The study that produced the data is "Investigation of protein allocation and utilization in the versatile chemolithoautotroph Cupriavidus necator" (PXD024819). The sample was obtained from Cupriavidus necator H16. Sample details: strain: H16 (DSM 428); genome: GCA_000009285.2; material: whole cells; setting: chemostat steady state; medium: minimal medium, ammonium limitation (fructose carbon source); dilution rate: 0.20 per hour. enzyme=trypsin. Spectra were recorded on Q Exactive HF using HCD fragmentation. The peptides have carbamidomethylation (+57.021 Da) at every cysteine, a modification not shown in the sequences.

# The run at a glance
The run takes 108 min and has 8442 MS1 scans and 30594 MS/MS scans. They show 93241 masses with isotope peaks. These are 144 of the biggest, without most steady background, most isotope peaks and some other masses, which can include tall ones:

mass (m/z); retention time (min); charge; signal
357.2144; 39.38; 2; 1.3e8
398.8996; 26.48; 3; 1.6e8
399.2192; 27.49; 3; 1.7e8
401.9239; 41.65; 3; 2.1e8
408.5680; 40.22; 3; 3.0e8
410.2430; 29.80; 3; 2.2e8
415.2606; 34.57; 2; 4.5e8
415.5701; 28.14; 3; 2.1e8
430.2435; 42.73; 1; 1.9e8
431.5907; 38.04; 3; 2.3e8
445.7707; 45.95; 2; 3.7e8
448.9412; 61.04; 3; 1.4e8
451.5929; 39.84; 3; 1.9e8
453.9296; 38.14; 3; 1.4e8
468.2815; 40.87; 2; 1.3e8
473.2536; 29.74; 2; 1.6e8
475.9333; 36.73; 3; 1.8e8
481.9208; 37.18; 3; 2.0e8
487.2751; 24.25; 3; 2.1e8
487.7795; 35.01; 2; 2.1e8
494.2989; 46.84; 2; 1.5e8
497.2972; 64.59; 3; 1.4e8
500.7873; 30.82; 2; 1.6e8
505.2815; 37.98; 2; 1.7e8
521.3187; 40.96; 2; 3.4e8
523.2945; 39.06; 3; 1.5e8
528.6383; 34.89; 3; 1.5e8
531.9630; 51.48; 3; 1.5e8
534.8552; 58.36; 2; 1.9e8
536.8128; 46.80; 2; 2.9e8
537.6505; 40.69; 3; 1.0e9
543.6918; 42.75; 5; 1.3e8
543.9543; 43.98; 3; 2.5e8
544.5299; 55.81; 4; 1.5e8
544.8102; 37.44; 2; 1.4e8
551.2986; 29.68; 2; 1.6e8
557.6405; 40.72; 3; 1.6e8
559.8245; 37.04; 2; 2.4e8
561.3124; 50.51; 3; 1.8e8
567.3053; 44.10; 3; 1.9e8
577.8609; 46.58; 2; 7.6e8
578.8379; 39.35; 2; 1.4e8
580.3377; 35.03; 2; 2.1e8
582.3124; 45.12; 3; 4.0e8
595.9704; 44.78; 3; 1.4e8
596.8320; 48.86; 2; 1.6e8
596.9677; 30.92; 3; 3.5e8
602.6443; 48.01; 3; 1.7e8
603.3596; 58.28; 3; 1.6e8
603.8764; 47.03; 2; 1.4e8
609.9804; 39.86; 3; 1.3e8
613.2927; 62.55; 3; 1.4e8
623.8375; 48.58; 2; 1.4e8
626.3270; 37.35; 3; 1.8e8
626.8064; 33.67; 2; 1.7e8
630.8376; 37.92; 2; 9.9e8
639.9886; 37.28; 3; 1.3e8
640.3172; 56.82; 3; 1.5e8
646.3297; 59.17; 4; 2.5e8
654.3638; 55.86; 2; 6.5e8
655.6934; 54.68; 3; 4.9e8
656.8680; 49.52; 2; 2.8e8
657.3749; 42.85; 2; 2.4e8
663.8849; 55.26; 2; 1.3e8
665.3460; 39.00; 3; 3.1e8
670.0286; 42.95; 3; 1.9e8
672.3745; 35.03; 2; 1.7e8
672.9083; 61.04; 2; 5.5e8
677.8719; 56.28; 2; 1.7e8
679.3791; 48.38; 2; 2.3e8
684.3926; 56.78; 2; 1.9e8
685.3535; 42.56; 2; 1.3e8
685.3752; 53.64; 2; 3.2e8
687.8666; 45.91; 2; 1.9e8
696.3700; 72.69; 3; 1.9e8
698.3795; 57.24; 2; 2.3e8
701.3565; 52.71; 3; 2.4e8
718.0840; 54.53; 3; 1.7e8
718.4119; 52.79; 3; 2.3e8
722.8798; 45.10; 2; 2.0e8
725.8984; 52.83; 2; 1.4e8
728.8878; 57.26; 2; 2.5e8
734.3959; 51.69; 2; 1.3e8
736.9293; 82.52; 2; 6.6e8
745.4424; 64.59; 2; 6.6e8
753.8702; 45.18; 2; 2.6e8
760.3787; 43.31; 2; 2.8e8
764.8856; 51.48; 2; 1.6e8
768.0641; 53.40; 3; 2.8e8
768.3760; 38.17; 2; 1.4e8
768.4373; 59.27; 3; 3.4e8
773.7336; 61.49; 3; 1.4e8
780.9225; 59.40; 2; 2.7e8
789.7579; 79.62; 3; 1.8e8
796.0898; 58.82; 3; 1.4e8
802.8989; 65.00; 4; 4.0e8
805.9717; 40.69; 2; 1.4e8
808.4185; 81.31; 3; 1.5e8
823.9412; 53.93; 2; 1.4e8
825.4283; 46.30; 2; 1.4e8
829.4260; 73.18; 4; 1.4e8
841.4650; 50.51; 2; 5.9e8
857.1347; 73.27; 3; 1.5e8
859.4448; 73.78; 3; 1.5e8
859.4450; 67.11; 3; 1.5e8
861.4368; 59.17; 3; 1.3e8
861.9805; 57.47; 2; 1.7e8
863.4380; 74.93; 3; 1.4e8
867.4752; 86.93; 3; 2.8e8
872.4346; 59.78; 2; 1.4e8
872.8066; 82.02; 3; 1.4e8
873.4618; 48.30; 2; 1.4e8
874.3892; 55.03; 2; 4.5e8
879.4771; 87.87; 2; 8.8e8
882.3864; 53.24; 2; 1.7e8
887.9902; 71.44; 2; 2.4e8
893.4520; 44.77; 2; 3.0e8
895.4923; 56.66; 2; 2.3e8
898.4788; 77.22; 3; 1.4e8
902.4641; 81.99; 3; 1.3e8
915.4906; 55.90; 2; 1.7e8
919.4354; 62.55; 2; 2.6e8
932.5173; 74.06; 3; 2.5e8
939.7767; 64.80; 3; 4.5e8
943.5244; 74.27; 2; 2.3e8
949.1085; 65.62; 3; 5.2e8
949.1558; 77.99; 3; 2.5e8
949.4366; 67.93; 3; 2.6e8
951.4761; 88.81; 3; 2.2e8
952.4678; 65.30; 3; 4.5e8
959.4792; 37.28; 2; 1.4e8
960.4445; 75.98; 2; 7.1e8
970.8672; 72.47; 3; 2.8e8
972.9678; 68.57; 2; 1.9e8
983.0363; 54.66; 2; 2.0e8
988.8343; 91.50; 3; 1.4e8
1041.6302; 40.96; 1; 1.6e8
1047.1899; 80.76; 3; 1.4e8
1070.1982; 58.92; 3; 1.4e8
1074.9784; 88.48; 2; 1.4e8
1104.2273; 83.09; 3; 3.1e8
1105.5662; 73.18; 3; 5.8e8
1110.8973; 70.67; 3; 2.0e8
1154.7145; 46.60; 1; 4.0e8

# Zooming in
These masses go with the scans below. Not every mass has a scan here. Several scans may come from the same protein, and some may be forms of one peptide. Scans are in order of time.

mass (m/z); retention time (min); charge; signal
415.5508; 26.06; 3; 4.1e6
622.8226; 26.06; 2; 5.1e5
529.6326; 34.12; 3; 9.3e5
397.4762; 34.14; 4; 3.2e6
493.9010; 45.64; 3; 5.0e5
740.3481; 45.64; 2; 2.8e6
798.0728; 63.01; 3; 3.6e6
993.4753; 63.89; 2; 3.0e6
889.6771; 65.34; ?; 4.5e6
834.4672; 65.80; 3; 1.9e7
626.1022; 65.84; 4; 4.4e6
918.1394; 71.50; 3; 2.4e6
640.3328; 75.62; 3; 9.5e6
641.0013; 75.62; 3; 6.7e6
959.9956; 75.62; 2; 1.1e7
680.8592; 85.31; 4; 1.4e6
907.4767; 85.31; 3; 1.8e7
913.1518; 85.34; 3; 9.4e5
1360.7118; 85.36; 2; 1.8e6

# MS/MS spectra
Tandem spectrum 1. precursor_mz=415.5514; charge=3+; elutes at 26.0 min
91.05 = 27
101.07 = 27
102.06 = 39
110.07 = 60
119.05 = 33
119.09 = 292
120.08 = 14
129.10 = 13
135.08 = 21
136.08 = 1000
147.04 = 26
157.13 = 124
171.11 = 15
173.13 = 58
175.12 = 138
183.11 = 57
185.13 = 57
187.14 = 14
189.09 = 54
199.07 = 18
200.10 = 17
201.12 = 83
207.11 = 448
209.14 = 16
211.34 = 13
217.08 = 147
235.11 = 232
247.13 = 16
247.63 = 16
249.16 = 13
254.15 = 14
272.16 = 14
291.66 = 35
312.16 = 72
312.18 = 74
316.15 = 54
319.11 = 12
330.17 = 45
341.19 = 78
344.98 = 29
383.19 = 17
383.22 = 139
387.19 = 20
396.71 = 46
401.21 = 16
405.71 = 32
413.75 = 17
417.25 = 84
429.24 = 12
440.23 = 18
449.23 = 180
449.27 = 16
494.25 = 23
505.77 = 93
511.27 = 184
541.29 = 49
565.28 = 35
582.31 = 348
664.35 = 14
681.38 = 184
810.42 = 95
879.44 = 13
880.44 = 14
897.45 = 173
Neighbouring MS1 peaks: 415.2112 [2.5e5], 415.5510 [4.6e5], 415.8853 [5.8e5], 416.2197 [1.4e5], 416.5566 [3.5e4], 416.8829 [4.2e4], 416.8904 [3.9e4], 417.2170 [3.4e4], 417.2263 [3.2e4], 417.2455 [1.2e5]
Best hit: YALSEVAQAHR (prob. 0.99)
Source protein: Quinone oxidoreductase (H16_A0933, Q0KD42)
Interpreted peaks:
136.08: immonium Y
207.11: a2
582.31: y5
235.11: b2
681.38: y6
511.27: y4
449.23: y8++
897.45: y8
217.08: int. SE
383.22: y3
175.12: y1
157.13: int. AL-CO
810.42: y7
505.77: y9++
201.12: int. LS
341.19: y6++
312.18: y2
312.16: int. LSE-H2O
110.07: immonium H
173.13: int. LS-CO
185.13: int. AL
183.11: int. LS-H2O
189.09: int. SE-CO
316.15: int. SEV
541.29: y10++
396.71: y7-H2O++
330.17: int. LSE
102.06: immonium E
291.66: y5++
565.28: y5-NH3
405.71: y7++
101.07: immonium Q
494.25: y4-NH3
387.19: int. SEVA
199.07: int. SE-H2O
440.23: y8-H2O++
200.10: int. AQ
401.21: int. ALSE
247.63: y4-NH3++
171.11: int. VA
664.35: y6-NH3
880.44: y8-NH3
254.15: int. ALS-H2O
272.16: int. ALS
879.44: y8-H2O
429.24: int. LSEV

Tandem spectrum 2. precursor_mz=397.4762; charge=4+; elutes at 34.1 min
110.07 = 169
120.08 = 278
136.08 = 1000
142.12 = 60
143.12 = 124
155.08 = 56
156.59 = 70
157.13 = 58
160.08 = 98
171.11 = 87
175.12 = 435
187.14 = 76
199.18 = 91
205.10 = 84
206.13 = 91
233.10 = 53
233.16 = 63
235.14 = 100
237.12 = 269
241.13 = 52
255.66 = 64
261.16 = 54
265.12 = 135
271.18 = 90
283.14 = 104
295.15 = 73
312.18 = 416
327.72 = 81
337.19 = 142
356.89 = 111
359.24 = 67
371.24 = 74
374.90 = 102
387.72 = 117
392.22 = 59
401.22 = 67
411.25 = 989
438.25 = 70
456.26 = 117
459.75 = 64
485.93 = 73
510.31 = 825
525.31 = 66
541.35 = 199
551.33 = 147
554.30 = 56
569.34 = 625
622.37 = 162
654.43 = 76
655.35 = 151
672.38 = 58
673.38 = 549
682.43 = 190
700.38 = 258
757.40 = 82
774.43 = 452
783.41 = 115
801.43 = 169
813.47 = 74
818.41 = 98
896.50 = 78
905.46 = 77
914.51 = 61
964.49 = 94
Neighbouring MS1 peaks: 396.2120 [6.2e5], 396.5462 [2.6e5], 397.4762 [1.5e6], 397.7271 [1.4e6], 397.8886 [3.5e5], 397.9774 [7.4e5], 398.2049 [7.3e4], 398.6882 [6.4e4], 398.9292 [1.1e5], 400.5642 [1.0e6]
Best hit: LTRPTLMTYVVHR (prob. 0.99)
Source protein: Quinone oxidoreductase (H16_A0933, Q0KD42)
Interpreted peaks:
136.08: immonium Y
411.25: y3
510.31: y4
569.34: b5
673.38: y5
774.43: y6
175.12: y1
312.18: y2
237.12: int. TY-CO
541.35: a5
682.43: b6
110.07: immonium H
551.33: b5-H2O
337.19: y5++
265.12: int. TY
387.72: y6++
456.26: int. TRPT
206.13: y3++
205.10: int. MT-CO
757.40: y6-NH3
896.50: b8-H2O
905.46: y7
654.43: a6
187.14: a2
371.24: b3
813.47: b7
295.15: y2-NH3
156.59: y2++
255.66: y4++
914.51: b8
233.10: int. MT

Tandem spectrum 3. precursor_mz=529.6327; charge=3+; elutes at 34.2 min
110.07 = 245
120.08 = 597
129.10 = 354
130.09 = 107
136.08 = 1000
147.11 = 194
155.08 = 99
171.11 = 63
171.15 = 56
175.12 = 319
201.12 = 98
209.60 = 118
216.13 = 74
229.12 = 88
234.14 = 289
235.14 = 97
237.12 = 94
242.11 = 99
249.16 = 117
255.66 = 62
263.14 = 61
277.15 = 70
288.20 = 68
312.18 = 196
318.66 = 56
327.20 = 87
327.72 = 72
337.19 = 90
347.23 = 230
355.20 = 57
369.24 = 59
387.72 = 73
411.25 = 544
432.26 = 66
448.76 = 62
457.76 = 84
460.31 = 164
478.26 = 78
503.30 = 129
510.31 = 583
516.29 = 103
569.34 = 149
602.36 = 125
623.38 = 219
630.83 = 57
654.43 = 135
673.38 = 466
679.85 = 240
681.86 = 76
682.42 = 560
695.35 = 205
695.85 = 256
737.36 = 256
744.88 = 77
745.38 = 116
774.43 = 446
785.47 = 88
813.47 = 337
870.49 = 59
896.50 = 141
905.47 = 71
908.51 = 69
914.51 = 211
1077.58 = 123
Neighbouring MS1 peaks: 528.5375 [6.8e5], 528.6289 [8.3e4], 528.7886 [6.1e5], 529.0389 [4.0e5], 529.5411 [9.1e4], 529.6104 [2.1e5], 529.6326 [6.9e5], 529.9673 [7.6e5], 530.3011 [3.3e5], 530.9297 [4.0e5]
Same neutral mass as scan 2, at another charge and at about the same time. The peaks in common include that scan's y3, y4, y4++, y5, y5++, y6, y6++ and y7.
Best hit: LTRPTLMTYVVHR (prob. 0.99)
Source protein: Quinone oxidoreductase (H16_A0933, Q0KD42)
Interpreted peaks:
136.08: immonium Y
510.31: y4
682.42: b6
411.25: y3
673.38: y5
774.43: y6
813.47: b7
175.12: y1
110.07: immonium H
914.51: b8
312.18: y2
569.34: b5
896.50: b8-H2O
654.43: a6
1077.58: b9
235.14: int. YV-CO
337.19: y5++
785.47: a7
457.76: b8++
387.72: y6++
905.47: y7
255.66: y4++
448.76: b8-H2O++
263.14: int. YV

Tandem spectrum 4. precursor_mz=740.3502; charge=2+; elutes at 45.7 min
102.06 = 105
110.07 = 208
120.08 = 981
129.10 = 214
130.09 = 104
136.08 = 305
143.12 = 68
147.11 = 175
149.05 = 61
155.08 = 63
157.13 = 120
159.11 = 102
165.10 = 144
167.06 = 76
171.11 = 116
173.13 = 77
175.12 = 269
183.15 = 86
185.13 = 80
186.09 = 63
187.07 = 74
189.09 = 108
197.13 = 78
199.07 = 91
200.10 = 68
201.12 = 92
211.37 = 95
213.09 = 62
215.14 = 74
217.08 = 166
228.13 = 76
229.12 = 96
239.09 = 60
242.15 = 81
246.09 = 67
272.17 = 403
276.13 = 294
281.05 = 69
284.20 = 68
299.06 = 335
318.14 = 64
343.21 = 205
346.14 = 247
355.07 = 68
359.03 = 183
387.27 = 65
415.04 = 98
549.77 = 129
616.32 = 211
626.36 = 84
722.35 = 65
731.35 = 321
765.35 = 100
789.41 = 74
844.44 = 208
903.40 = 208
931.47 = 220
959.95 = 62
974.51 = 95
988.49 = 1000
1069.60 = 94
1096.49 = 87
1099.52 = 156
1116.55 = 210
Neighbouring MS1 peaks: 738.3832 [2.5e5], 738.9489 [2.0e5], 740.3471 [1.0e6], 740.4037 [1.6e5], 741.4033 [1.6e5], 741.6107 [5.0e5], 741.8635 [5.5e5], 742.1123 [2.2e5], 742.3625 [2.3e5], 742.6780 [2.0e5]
Best hit: DTFQGSLDCLAPR (prob. 0.99)
Source protein: Quinone oxidoreductase (H16_A0933, Q0KD42)
Interpreted peaks:
988.49: y9
120.08: immonium F
272.17: y2
731.35: y6
276.13: int. FQ
175.12: y1
346.14: b3-H2O
931.47: y8
616.32: y5
1116.55: y10
844.44: y7
343.21: y3
217.08: b2
1099.52: y10-NH3
549.77: y10-H2O++
157.13: int. LA-CO
189.09: a2
229.12: int. LD
201.12: int. SL
199.07: b2-H2O
185.13: int. LA
173.13: int. SL-CO
186.09: int. QG

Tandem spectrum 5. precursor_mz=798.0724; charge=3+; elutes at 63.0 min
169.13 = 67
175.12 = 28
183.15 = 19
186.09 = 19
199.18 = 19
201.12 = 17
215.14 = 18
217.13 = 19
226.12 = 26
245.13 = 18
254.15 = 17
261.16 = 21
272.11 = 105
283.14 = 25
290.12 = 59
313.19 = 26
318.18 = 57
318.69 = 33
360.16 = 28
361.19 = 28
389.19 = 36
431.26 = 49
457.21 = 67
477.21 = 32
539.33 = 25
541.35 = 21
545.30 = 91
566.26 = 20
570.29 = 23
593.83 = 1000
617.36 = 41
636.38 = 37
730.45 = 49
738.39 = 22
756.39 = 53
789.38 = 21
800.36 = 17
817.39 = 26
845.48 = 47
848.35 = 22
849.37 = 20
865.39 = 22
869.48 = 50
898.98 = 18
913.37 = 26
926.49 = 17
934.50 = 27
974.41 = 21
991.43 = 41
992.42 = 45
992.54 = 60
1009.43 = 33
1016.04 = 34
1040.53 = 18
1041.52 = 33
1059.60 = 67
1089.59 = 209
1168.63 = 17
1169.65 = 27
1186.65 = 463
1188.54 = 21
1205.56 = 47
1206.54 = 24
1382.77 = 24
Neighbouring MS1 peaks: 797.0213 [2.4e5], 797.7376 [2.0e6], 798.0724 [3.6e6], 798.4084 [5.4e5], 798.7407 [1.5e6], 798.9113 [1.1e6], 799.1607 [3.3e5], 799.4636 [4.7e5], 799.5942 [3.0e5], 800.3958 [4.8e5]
Best hit: GTMVSFGNASGPVPPFDLSVLGNK at M+1 (prob. 0.99)
Source protein: Quinone oxidoreductase (H16_A0933, Q0KD42)
Interpreted peaks:
593.83: y11++
1186.65: y11
1089.59: y10
272.11: b3-H2O
545.30: y10++
457.21: int. PPFD
992.54: y9
290.12: b3
318.18: y3
730.45: y7
431.26: y4
1205.56: b13
845.48: y8
992.42: b11-H2O isotope
991.43: b11-H2O
617.36: y6
389.19: b4
1009.43: b11
361.19: a4
360.16: int. PFD
1382.77: y13
570.29: int. PPFDL
848.35: b9-NH3
865.39: b9
1188.54: b13-NH3
261.16: y2
186.09: int. NA
217.13: int. PF-CO
245.13: int. PF
254.15: int. GPV
201.12: int. LS
1168.63: y11-H2O

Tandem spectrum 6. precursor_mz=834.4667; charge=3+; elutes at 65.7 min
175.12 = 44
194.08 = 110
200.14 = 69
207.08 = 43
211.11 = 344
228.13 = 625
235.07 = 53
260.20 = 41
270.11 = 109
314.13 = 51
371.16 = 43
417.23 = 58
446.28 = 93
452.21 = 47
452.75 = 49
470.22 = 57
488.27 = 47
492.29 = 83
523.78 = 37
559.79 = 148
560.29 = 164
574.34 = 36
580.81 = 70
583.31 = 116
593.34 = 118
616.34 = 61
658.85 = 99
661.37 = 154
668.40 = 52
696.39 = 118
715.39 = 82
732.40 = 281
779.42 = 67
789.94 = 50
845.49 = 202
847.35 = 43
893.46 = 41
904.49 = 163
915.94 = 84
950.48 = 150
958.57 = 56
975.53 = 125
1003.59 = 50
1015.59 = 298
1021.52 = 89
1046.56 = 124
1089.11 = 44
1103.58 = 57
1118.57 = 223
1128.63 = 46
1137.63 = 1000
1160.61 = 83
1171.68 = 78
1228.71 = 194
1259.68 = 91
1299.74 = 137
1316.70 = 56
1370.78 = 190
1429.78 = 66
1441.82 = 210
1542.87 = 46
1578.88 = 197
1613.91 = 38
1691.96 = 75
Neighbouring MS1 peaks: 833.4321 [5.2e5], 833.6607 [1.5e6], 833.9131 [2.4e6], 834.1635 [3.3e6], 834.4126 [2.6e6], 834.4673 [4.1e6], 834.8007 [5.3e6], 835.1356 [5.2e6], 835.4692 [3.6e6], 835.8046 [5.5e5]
Best hit: VQPGDTVLLHAAAGGVGLIASQWLK (prob. 0.99)
Source protein: Quinone oxidoreductase (H16_A0933, Q0KD42)
Interpreted peaks:
1137.63: y23++
228.13: b2
211.11: b2-NH3
1015.59: y9
732.40: y6
1441.82: y15
845.49: y7
1578.88: y16
1228.71: y12
1370.78: y14
661.37: y5
1299.74: y13
583.31: int. PGDTVL
270.11: int. PGD
446.28: y3
1171.68: y11
1691.96: y17
200.14: a2
470.22: int. PGDTV
958.57: y8
789.94: y16++
1128.63: y23-H2O++
1089.11: y22++
371.16: int. PGDT
260.20: y2
574.34: y4

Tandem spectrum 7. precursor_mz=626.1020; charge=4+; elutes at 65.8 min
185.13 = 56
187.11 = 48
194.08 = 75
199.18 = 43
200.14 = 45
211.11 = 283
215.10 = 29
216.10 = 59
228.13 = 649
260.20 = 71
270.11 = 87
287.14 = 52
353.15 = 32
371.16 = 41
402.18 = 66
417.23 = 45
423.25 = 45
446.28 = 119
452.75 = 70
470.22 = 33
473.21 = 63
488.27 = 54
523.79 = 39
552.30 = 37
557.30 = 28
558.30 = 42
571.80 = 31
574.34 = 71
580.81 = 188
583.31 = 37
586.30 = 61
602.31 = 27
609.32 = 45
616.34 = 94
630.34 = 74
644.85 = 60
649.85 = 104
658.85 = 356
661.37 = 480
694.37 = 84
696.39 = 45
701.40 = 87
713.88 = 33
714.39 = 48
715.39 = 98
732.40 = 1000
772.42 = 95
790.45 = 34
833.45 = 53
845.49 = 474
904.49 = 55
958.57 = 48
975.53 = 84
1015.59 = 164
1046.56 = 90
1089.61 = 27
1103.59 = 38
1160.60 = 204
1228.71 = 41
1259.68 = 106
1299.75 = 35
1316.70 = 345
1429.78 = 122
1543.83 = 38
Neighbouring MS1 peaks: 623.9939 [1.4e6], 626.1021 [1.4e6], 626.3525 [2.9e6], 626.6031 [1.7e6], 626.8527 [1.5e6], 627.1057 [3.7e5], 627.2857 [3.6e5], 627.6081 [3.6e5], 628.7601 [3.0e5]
Same neutral mass as scan 6, in a different charge state and at about the same time. Shared peaks include scan 6's y4, y5, y6, y7, y8, y9, y12 and y13.
Best hit: VQPGDTVLLHAAAGGVGLIASQWLK (prob. 0.99)
Source protein: Quinone oxidoreductase (H16_A0933, Q0KD42)
Interpreted peaks:
732.40: y6
228.13: b2
661.37: y5
845.49: y7
211.11: b2-NH3
1015.59: y9
446.28: y3
772.42: b17++
270.11: int. PGD
694.37: b15++
574.34: y4
260.20: y2
402.18: int. SQW
473.21: int. ASQW
216.10: int. SQ
185.13: int. IA
287.14: int. ASQ
958.57: y8
714.39: y6-H2O
423.25: y7++
200.14: a2
371.16: int. PGDT
1228.71: y12
1543.83: b17
583.31: int. PGDTVL
1299.75: y13
470.22: int. PGDTV
557.30: y4-NH3

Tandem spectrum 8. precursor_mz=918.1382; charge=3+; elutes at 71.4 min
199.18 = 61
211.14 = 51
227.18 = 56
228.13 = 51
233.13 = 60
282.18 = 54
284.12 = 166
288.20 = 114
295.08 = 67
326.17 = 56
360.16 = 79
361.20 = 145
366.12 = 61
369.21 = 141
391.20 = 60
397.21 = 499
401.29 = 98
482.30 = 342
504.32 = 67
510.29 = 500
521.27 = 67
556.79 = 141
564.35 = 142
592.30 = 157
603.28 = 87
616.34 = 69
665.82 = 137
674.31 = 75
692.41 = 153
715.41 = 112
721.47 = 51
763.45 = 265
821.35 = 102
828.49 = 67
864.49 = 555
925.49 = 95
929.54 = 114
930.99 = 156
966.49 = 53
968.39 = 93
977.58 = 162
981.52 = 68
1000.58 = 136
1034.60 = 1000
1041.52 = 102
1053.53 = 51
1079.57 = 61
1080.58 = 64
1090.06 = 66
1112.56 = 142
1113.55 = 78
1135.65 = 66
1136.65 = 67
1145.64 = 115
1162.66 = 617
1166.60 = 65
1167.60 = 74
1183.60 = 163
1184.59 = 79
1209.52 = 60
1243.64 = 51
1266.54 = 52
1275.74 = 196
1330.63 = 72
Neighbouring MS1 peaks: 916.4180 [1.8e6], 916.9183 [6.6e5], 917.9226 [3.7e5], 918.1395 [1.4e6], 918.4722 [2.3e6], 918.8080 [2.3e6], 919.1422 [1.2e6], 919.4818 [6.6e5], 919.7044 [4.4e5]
Best hit: LPDAIPFDTAAAM[+15.9949]M[+15.9949]LQGLTAQYLIR (prob. 0.99)
Source protein: Quinone oxidoreductase (H16_A0933, Q0KD42)
Interpreted peaks:
1034.60: y9
1162.66: y10
864.49: y7
510.29: b5
397.21: b4
482.30: a5
763.45: y6
1275.74: y11
284.12: int. PDA
1183.60: b12
977.58: y8
692.41: y5
1112.56: b11
564.35: y4
369.21: a4
288.20: y2
1041.52: b10
401.29: y3
603.28: int. PFDTAA
360.16: int. PFD
1113.55: y20-NH3++
1330.63: b13
295.08: int. M[+15.9949]M[+15.9949]
199.18: int. LI-CO
366.12: int. AM[+15.9949]M[+15.9949]
326.17: b3
227.18: int. LI
282.18: int. AIP
211.14: b2

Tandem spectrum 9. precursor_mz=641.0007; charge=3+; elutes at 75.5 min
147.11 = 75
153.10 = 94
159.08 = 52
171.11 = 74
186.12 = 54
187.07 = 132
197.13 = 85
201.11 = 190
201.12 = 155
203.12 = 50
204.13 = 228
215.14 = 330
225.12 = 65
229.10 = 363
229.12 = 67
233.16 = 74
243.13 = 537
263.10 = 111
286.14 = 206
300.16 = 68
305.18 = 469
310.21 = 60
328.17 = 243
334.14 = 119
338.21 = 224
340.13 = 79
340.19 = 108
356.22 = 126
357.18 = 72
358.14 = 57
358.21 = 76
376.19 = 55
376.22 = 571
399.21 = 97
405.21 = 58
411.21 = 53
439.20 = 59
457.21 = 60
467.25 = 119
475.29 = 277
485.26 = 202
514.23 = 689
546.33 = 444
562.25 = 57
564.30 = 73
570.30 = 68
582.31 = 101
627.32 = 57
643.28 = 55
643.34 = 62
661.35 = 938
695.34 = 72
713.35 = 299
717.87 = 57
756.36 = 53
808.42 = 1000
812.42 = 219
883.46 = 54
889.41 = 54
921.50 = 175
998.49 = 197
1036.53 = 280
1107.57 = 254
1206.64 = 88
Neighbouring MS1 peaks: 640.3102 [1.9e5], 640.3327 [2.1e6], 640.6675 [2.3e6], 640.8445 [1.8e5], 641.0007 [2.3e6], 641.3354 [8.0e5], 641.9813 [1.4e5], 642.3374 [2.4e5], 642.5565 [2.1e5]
Best hit: ELLEPMVADLFDAVATGK at M+2 (prob. 0.99)
Source protein: Quinone oxidoreductase (H16_A0933, Q0KD42)
Interpreted peaks:
808.42: y8
661.35: y7
514.23: int. PMVAD
376.22: y4
243.13: b2
305.18: y3
546.33: y6
229.10: int. PM
215.14: a2
713.35: b6
1036.53: y10
475.29: y5
1107.57: y11
328.17: int. PMV
204.13: y2
338.21: b3-H2O
812.42: b7
286.14: int. VAD
485.26: b4
998.49: b9
201.11: int. PM-CO
921.50: y9
201.12: int. DL-CO
187.07: int. AD
356.22: b3
467.25: b4-H2O
334.14: int. FDA
263.10: int. FD
340.19: int. LEP
582.31: b5
399.21: int. PMVA
1206.64: y12
340.13: int. EPM-H2O
358.21: y4-H2O
147.11: y1
171.11: int. VA
564.30: b5-H2O
695.34: b6-H2O
357.18: int. DAVA
300.16: int. ADL
229.12: int. DL
225.12: b2-H2O
643.34: y7-H2O
457.21: int. EPMV
358.14: int. EPM
627.32: int. PMVADL
717.87: y14++
376.19: int. DLF
883.46: b8
186.12: y2-H2O
159.08: int. TG

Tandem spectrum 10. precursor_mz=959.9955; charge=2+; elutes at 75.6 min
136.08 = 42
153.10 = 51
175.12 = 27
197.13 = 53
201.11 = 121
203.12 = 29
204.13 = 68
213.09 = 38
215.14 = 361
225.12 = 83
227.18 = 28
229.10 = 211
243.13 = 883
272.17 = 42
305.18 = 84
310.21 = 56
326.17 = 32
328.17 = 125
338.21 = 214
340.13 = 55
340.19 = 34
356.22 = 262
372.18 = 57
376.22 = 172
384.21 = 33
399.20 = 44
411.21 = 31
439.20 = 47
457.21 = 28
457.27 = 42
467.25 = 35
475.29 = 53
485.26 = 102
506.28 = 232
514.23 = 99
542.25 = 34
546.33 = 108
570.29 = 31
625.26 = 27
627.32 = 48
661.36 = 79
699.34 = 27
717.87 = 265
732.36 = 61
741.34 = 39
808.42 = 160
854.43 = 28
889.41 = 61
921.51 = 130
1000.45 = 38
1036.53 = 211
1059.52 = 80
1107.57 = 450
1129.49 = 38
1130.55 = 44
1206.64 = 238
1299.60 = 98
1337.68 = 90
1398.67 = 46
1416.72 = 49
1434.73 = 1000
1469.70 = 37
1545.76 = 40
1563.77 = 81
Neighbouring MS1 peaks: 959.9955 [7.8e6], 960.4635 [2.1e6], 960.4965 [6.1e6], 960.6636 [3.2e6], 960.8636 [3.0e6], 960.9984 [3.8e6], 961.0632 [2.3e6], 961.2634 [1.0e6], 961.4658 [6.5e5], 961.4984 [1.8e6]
Best hit: ELLEPMVADLFDAVATGK (prob. 0.99)
Source protein: Quinone oxidoreductase (H16_A0933, Q0KD42)
Interpreted peaks:
1434.73: y14
243.13: b2
1107.57: y11
215.14: a2
717.87: y14++
356.22: b3
1206.64: y12
338.21: b3-H2O
1036.53: y10
229.10: int. PM
376.22: y4
808.42: y8
921.51: y9
328.17: int. PMV
201.11: int. PM-CO
546.33: y6
485.26: b4
514.23: int. PMVAD
1337.68: y13
305.18: y3
225.12: b2-H2O
1563.77: y15
661.36: y7
204.13: y2
475.29: y5
1416.72: y14-H2O
627.32: int. PMVADL
399.20: int. PMVA
457.27: a4
1545.76: y15-H2O
467.25: b4-H2O
340.19: int. LEP
457.21: int. EPMV
227.18: int. LL

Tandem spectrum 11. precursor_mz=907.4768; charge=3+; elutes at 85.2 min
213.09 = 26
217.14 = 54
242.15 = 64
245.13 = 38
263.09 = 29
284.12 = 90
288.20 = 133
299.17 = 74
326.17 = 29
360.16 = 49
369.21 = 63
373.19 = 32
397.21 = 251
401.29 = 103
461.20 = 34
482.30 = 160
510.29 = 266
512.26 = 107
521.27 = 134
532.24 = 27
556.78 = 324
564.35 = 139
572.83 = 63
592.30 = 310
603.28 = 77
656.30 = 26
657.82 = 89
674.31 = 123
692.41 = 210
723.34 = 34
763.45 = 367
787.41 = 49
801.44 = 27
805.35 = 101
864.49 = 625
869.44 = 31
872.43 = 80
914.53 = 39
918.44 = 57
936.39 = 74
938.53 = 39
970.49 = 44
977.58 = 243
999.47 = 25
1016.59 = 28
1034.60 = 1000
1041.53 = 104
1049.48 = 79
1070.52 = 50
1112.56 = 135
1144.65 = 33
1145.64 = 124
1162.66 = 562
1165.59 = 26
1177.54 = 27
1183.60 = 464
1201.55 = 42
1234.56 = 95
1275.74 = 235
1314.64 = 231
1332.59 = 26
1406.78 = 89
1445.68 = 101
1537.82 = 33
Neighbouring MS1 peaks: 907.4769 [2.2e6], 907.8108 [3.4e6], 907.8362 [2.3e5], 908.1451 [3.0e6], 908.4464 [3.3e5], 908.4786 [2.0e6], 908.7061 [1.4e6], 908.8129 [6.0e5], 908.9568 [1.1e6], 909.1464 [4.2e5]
Against scan 8, the neutral mass is about 31.98 Da lighter. Recurring here: that scan's y4, y5, y6, y7, y8, y9, y10 and y11.
Best hit: LPDAIPFDTAAAMMLQGLTAQYLIR (prob. 0.98)
Source protein: Quinone oxidoreductase (H16_A0933, Q0KD42)
Interpreted peaks:
1034.60: y9
864.49: y7
1162.66: y10
1183.60: b12
763.45: y6
510.29: b5
397.21: b4
977.58: y8
1275.74: y11
1314.64: b13
692.41: y5
482.30: a5
564.35: y4
1112.56: b11
288.20: y2
1145.64: y10-NH3
1041.53: b10
401.29: y3
1445.68: b14
284.12: int. PDA
1406.78: y12
603.28: int. PFDTAA
299.17: int. LQG
242.15: int. LQ
369.21: a4
572.83: y10-H2O++
217.14: int. ML-CO
360.16: int. PFD
970.49: b9
245.13: int. ML
461.20: int. PFDT
1537.82: y13
1144.65: y10-H2O
373.19: int. MLQ
869.44: b8
326.17: b3
263.09: int. MM
1016.59: y9-H2O
532.24: int. PFDTA
213.09: int. PD
1165.59: b12-H2O

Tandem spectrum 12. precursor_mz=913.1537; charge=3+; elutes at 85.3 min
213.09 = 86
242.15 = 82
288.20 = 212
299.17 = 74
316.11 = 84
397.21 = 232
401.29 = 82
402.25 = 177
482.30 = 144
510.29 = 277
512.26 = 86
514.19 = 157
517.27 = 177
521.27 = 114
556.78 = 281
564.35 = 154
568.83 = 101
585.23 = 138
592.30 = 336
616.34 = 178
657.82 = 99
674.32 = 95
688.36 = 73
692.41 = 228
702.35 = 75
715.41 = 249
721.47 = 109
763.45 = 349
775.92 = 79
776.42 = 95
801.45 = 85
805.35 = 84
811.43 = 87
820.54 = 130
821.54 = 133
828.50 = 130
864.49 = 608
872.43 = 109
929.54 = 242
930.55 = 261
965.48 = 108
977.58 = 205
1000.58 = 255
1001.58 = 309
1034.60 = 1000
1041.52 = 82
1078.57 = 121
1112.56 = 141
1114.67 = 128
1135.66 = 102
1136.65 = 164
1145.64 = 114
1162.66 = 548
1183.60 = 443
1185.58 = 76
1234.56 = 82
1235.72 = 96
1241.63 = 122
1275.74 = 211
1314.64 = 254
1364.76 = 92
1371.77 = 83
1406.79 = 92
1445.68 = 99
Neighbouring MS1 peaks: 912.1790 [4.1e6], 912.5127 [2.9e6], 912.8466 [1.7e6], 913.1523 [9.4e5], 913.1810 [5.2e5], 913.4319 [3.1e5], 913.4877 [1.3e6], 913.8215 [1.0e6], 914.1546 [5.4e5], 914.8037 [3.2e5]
Best hit: LPDAIPFDTAAAMM[+15.9949]LQGLTAQYLIR at M+1 (prob. 0.75); else LPDAIPFDTAAAM[+15.9949]MLQGLTAQYLIR at M+1 (prob. 0.10)
Too few site-determining ions to place the modification firmly.
Source protein: Quinone oxidoreductase (H16_A0933, Q0KD42)
Interpreted peaks, taking the likeliest candidate:
1034.60: y9
864.49: y7
1162.66: y10
1183.60: b12
763.45: y6
510.29: b5
1314.64: b13
397.21: b4
692.41: y5
288.20: y2
1275.74: y11
977.58: y8
564.35: y4
482.30: a5
1112.56: b11
1145.64: y10-NH3
213.09: int. PD
1041.52: b10
401.29: y3
242.15: int. LQ
299.17: int. LQG

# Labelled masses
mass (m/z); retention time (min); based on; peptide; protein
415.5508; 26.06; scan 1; YALSEVAQAHR; Quinone oxidoreductase (Q0KD42)
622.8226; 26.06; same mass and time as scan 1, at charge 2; YALSEVAQAHR; Quinone oxidoreductase (Q0KD42)
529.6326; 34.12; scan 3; LTRPTLMTYVVHR; Quinone oxidoreductase (Q0KD42)
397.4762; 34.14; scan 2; LTRPTLMTYVVHR; Quinone oxidoreductase (Q0KD42)
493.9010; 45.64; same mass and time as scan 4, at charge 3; DTFQGSLDCLAPR; Quinone oxidoreductase (Q0KD42)
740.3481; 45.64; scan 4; DTFQGSLDCLAPR; Quinone oxidoreductase (Q0KD42)
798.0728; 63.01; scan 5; GTMVSFGNASGPVPPFDLSVLGNK at M+1; Quinone oxidoreductase (Q0KD42)
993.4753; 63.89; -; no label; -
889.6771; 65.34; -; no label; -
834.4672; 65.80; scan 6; VQPGDTVLLHAAAGGVGLIASQWLK; Quinone oxidoreductase (Q0KD42)
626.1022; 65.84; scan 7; VQPGDTVLLHAAAGGVGLIASQWLK; Quinone oxidoreductase (Q0KD42)
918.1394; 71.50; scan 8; LPDAIPFDTAAAM[+15.9949]M[+15.9949]LQGLTAQYLIR; Quinone oxidoreductase (Q0KD42)
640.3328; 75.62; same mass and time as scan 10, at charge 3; ELLEPMVADLFDAVATGK; Quinone oxidoreductase (Q0KD42)
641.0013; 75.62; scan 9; ELLEPMVADLFDAVATGK at M+2; Quinone oxidoreductase (Q0KD42)
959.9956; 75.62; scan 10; ELLEPMVADLFDAVATGK; Quinone oxidoreductase (Q0KD42)
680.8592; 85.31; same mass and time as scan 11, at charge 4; LPDAIPFDTAAAMMLQGLTAQYLIR; Quinone oxidoreductase (Q0KD42)
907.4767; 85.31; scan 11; LPDAIPFDTAAAMMLQGLTAQYLIR; Quinone oxidoreductase (Q0KD42)
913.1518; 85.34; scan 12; LPDAIPFDTAAAMM[+15.9949]LQGLTAQYLIR at M+1 (site uncertain); Quinone oxidoreductase (Q0KD42)
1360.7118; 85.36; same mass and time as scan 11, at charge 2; LPDAIPFDTAAAMMLQGLTAQYLIR; Quinone oxidoreductase (Q0KD42)

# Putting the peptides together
- Scans 1, 2, 3, 4, 5, 6, 7, 8, 9, 10, 11 and 12: 7 peptides of Quinone oxidoreductase (H16_A0933, Q0KD42). These scans cover residues 108-132, 137-161, 219-255, 260-290 and 299-309 of its 325 residues.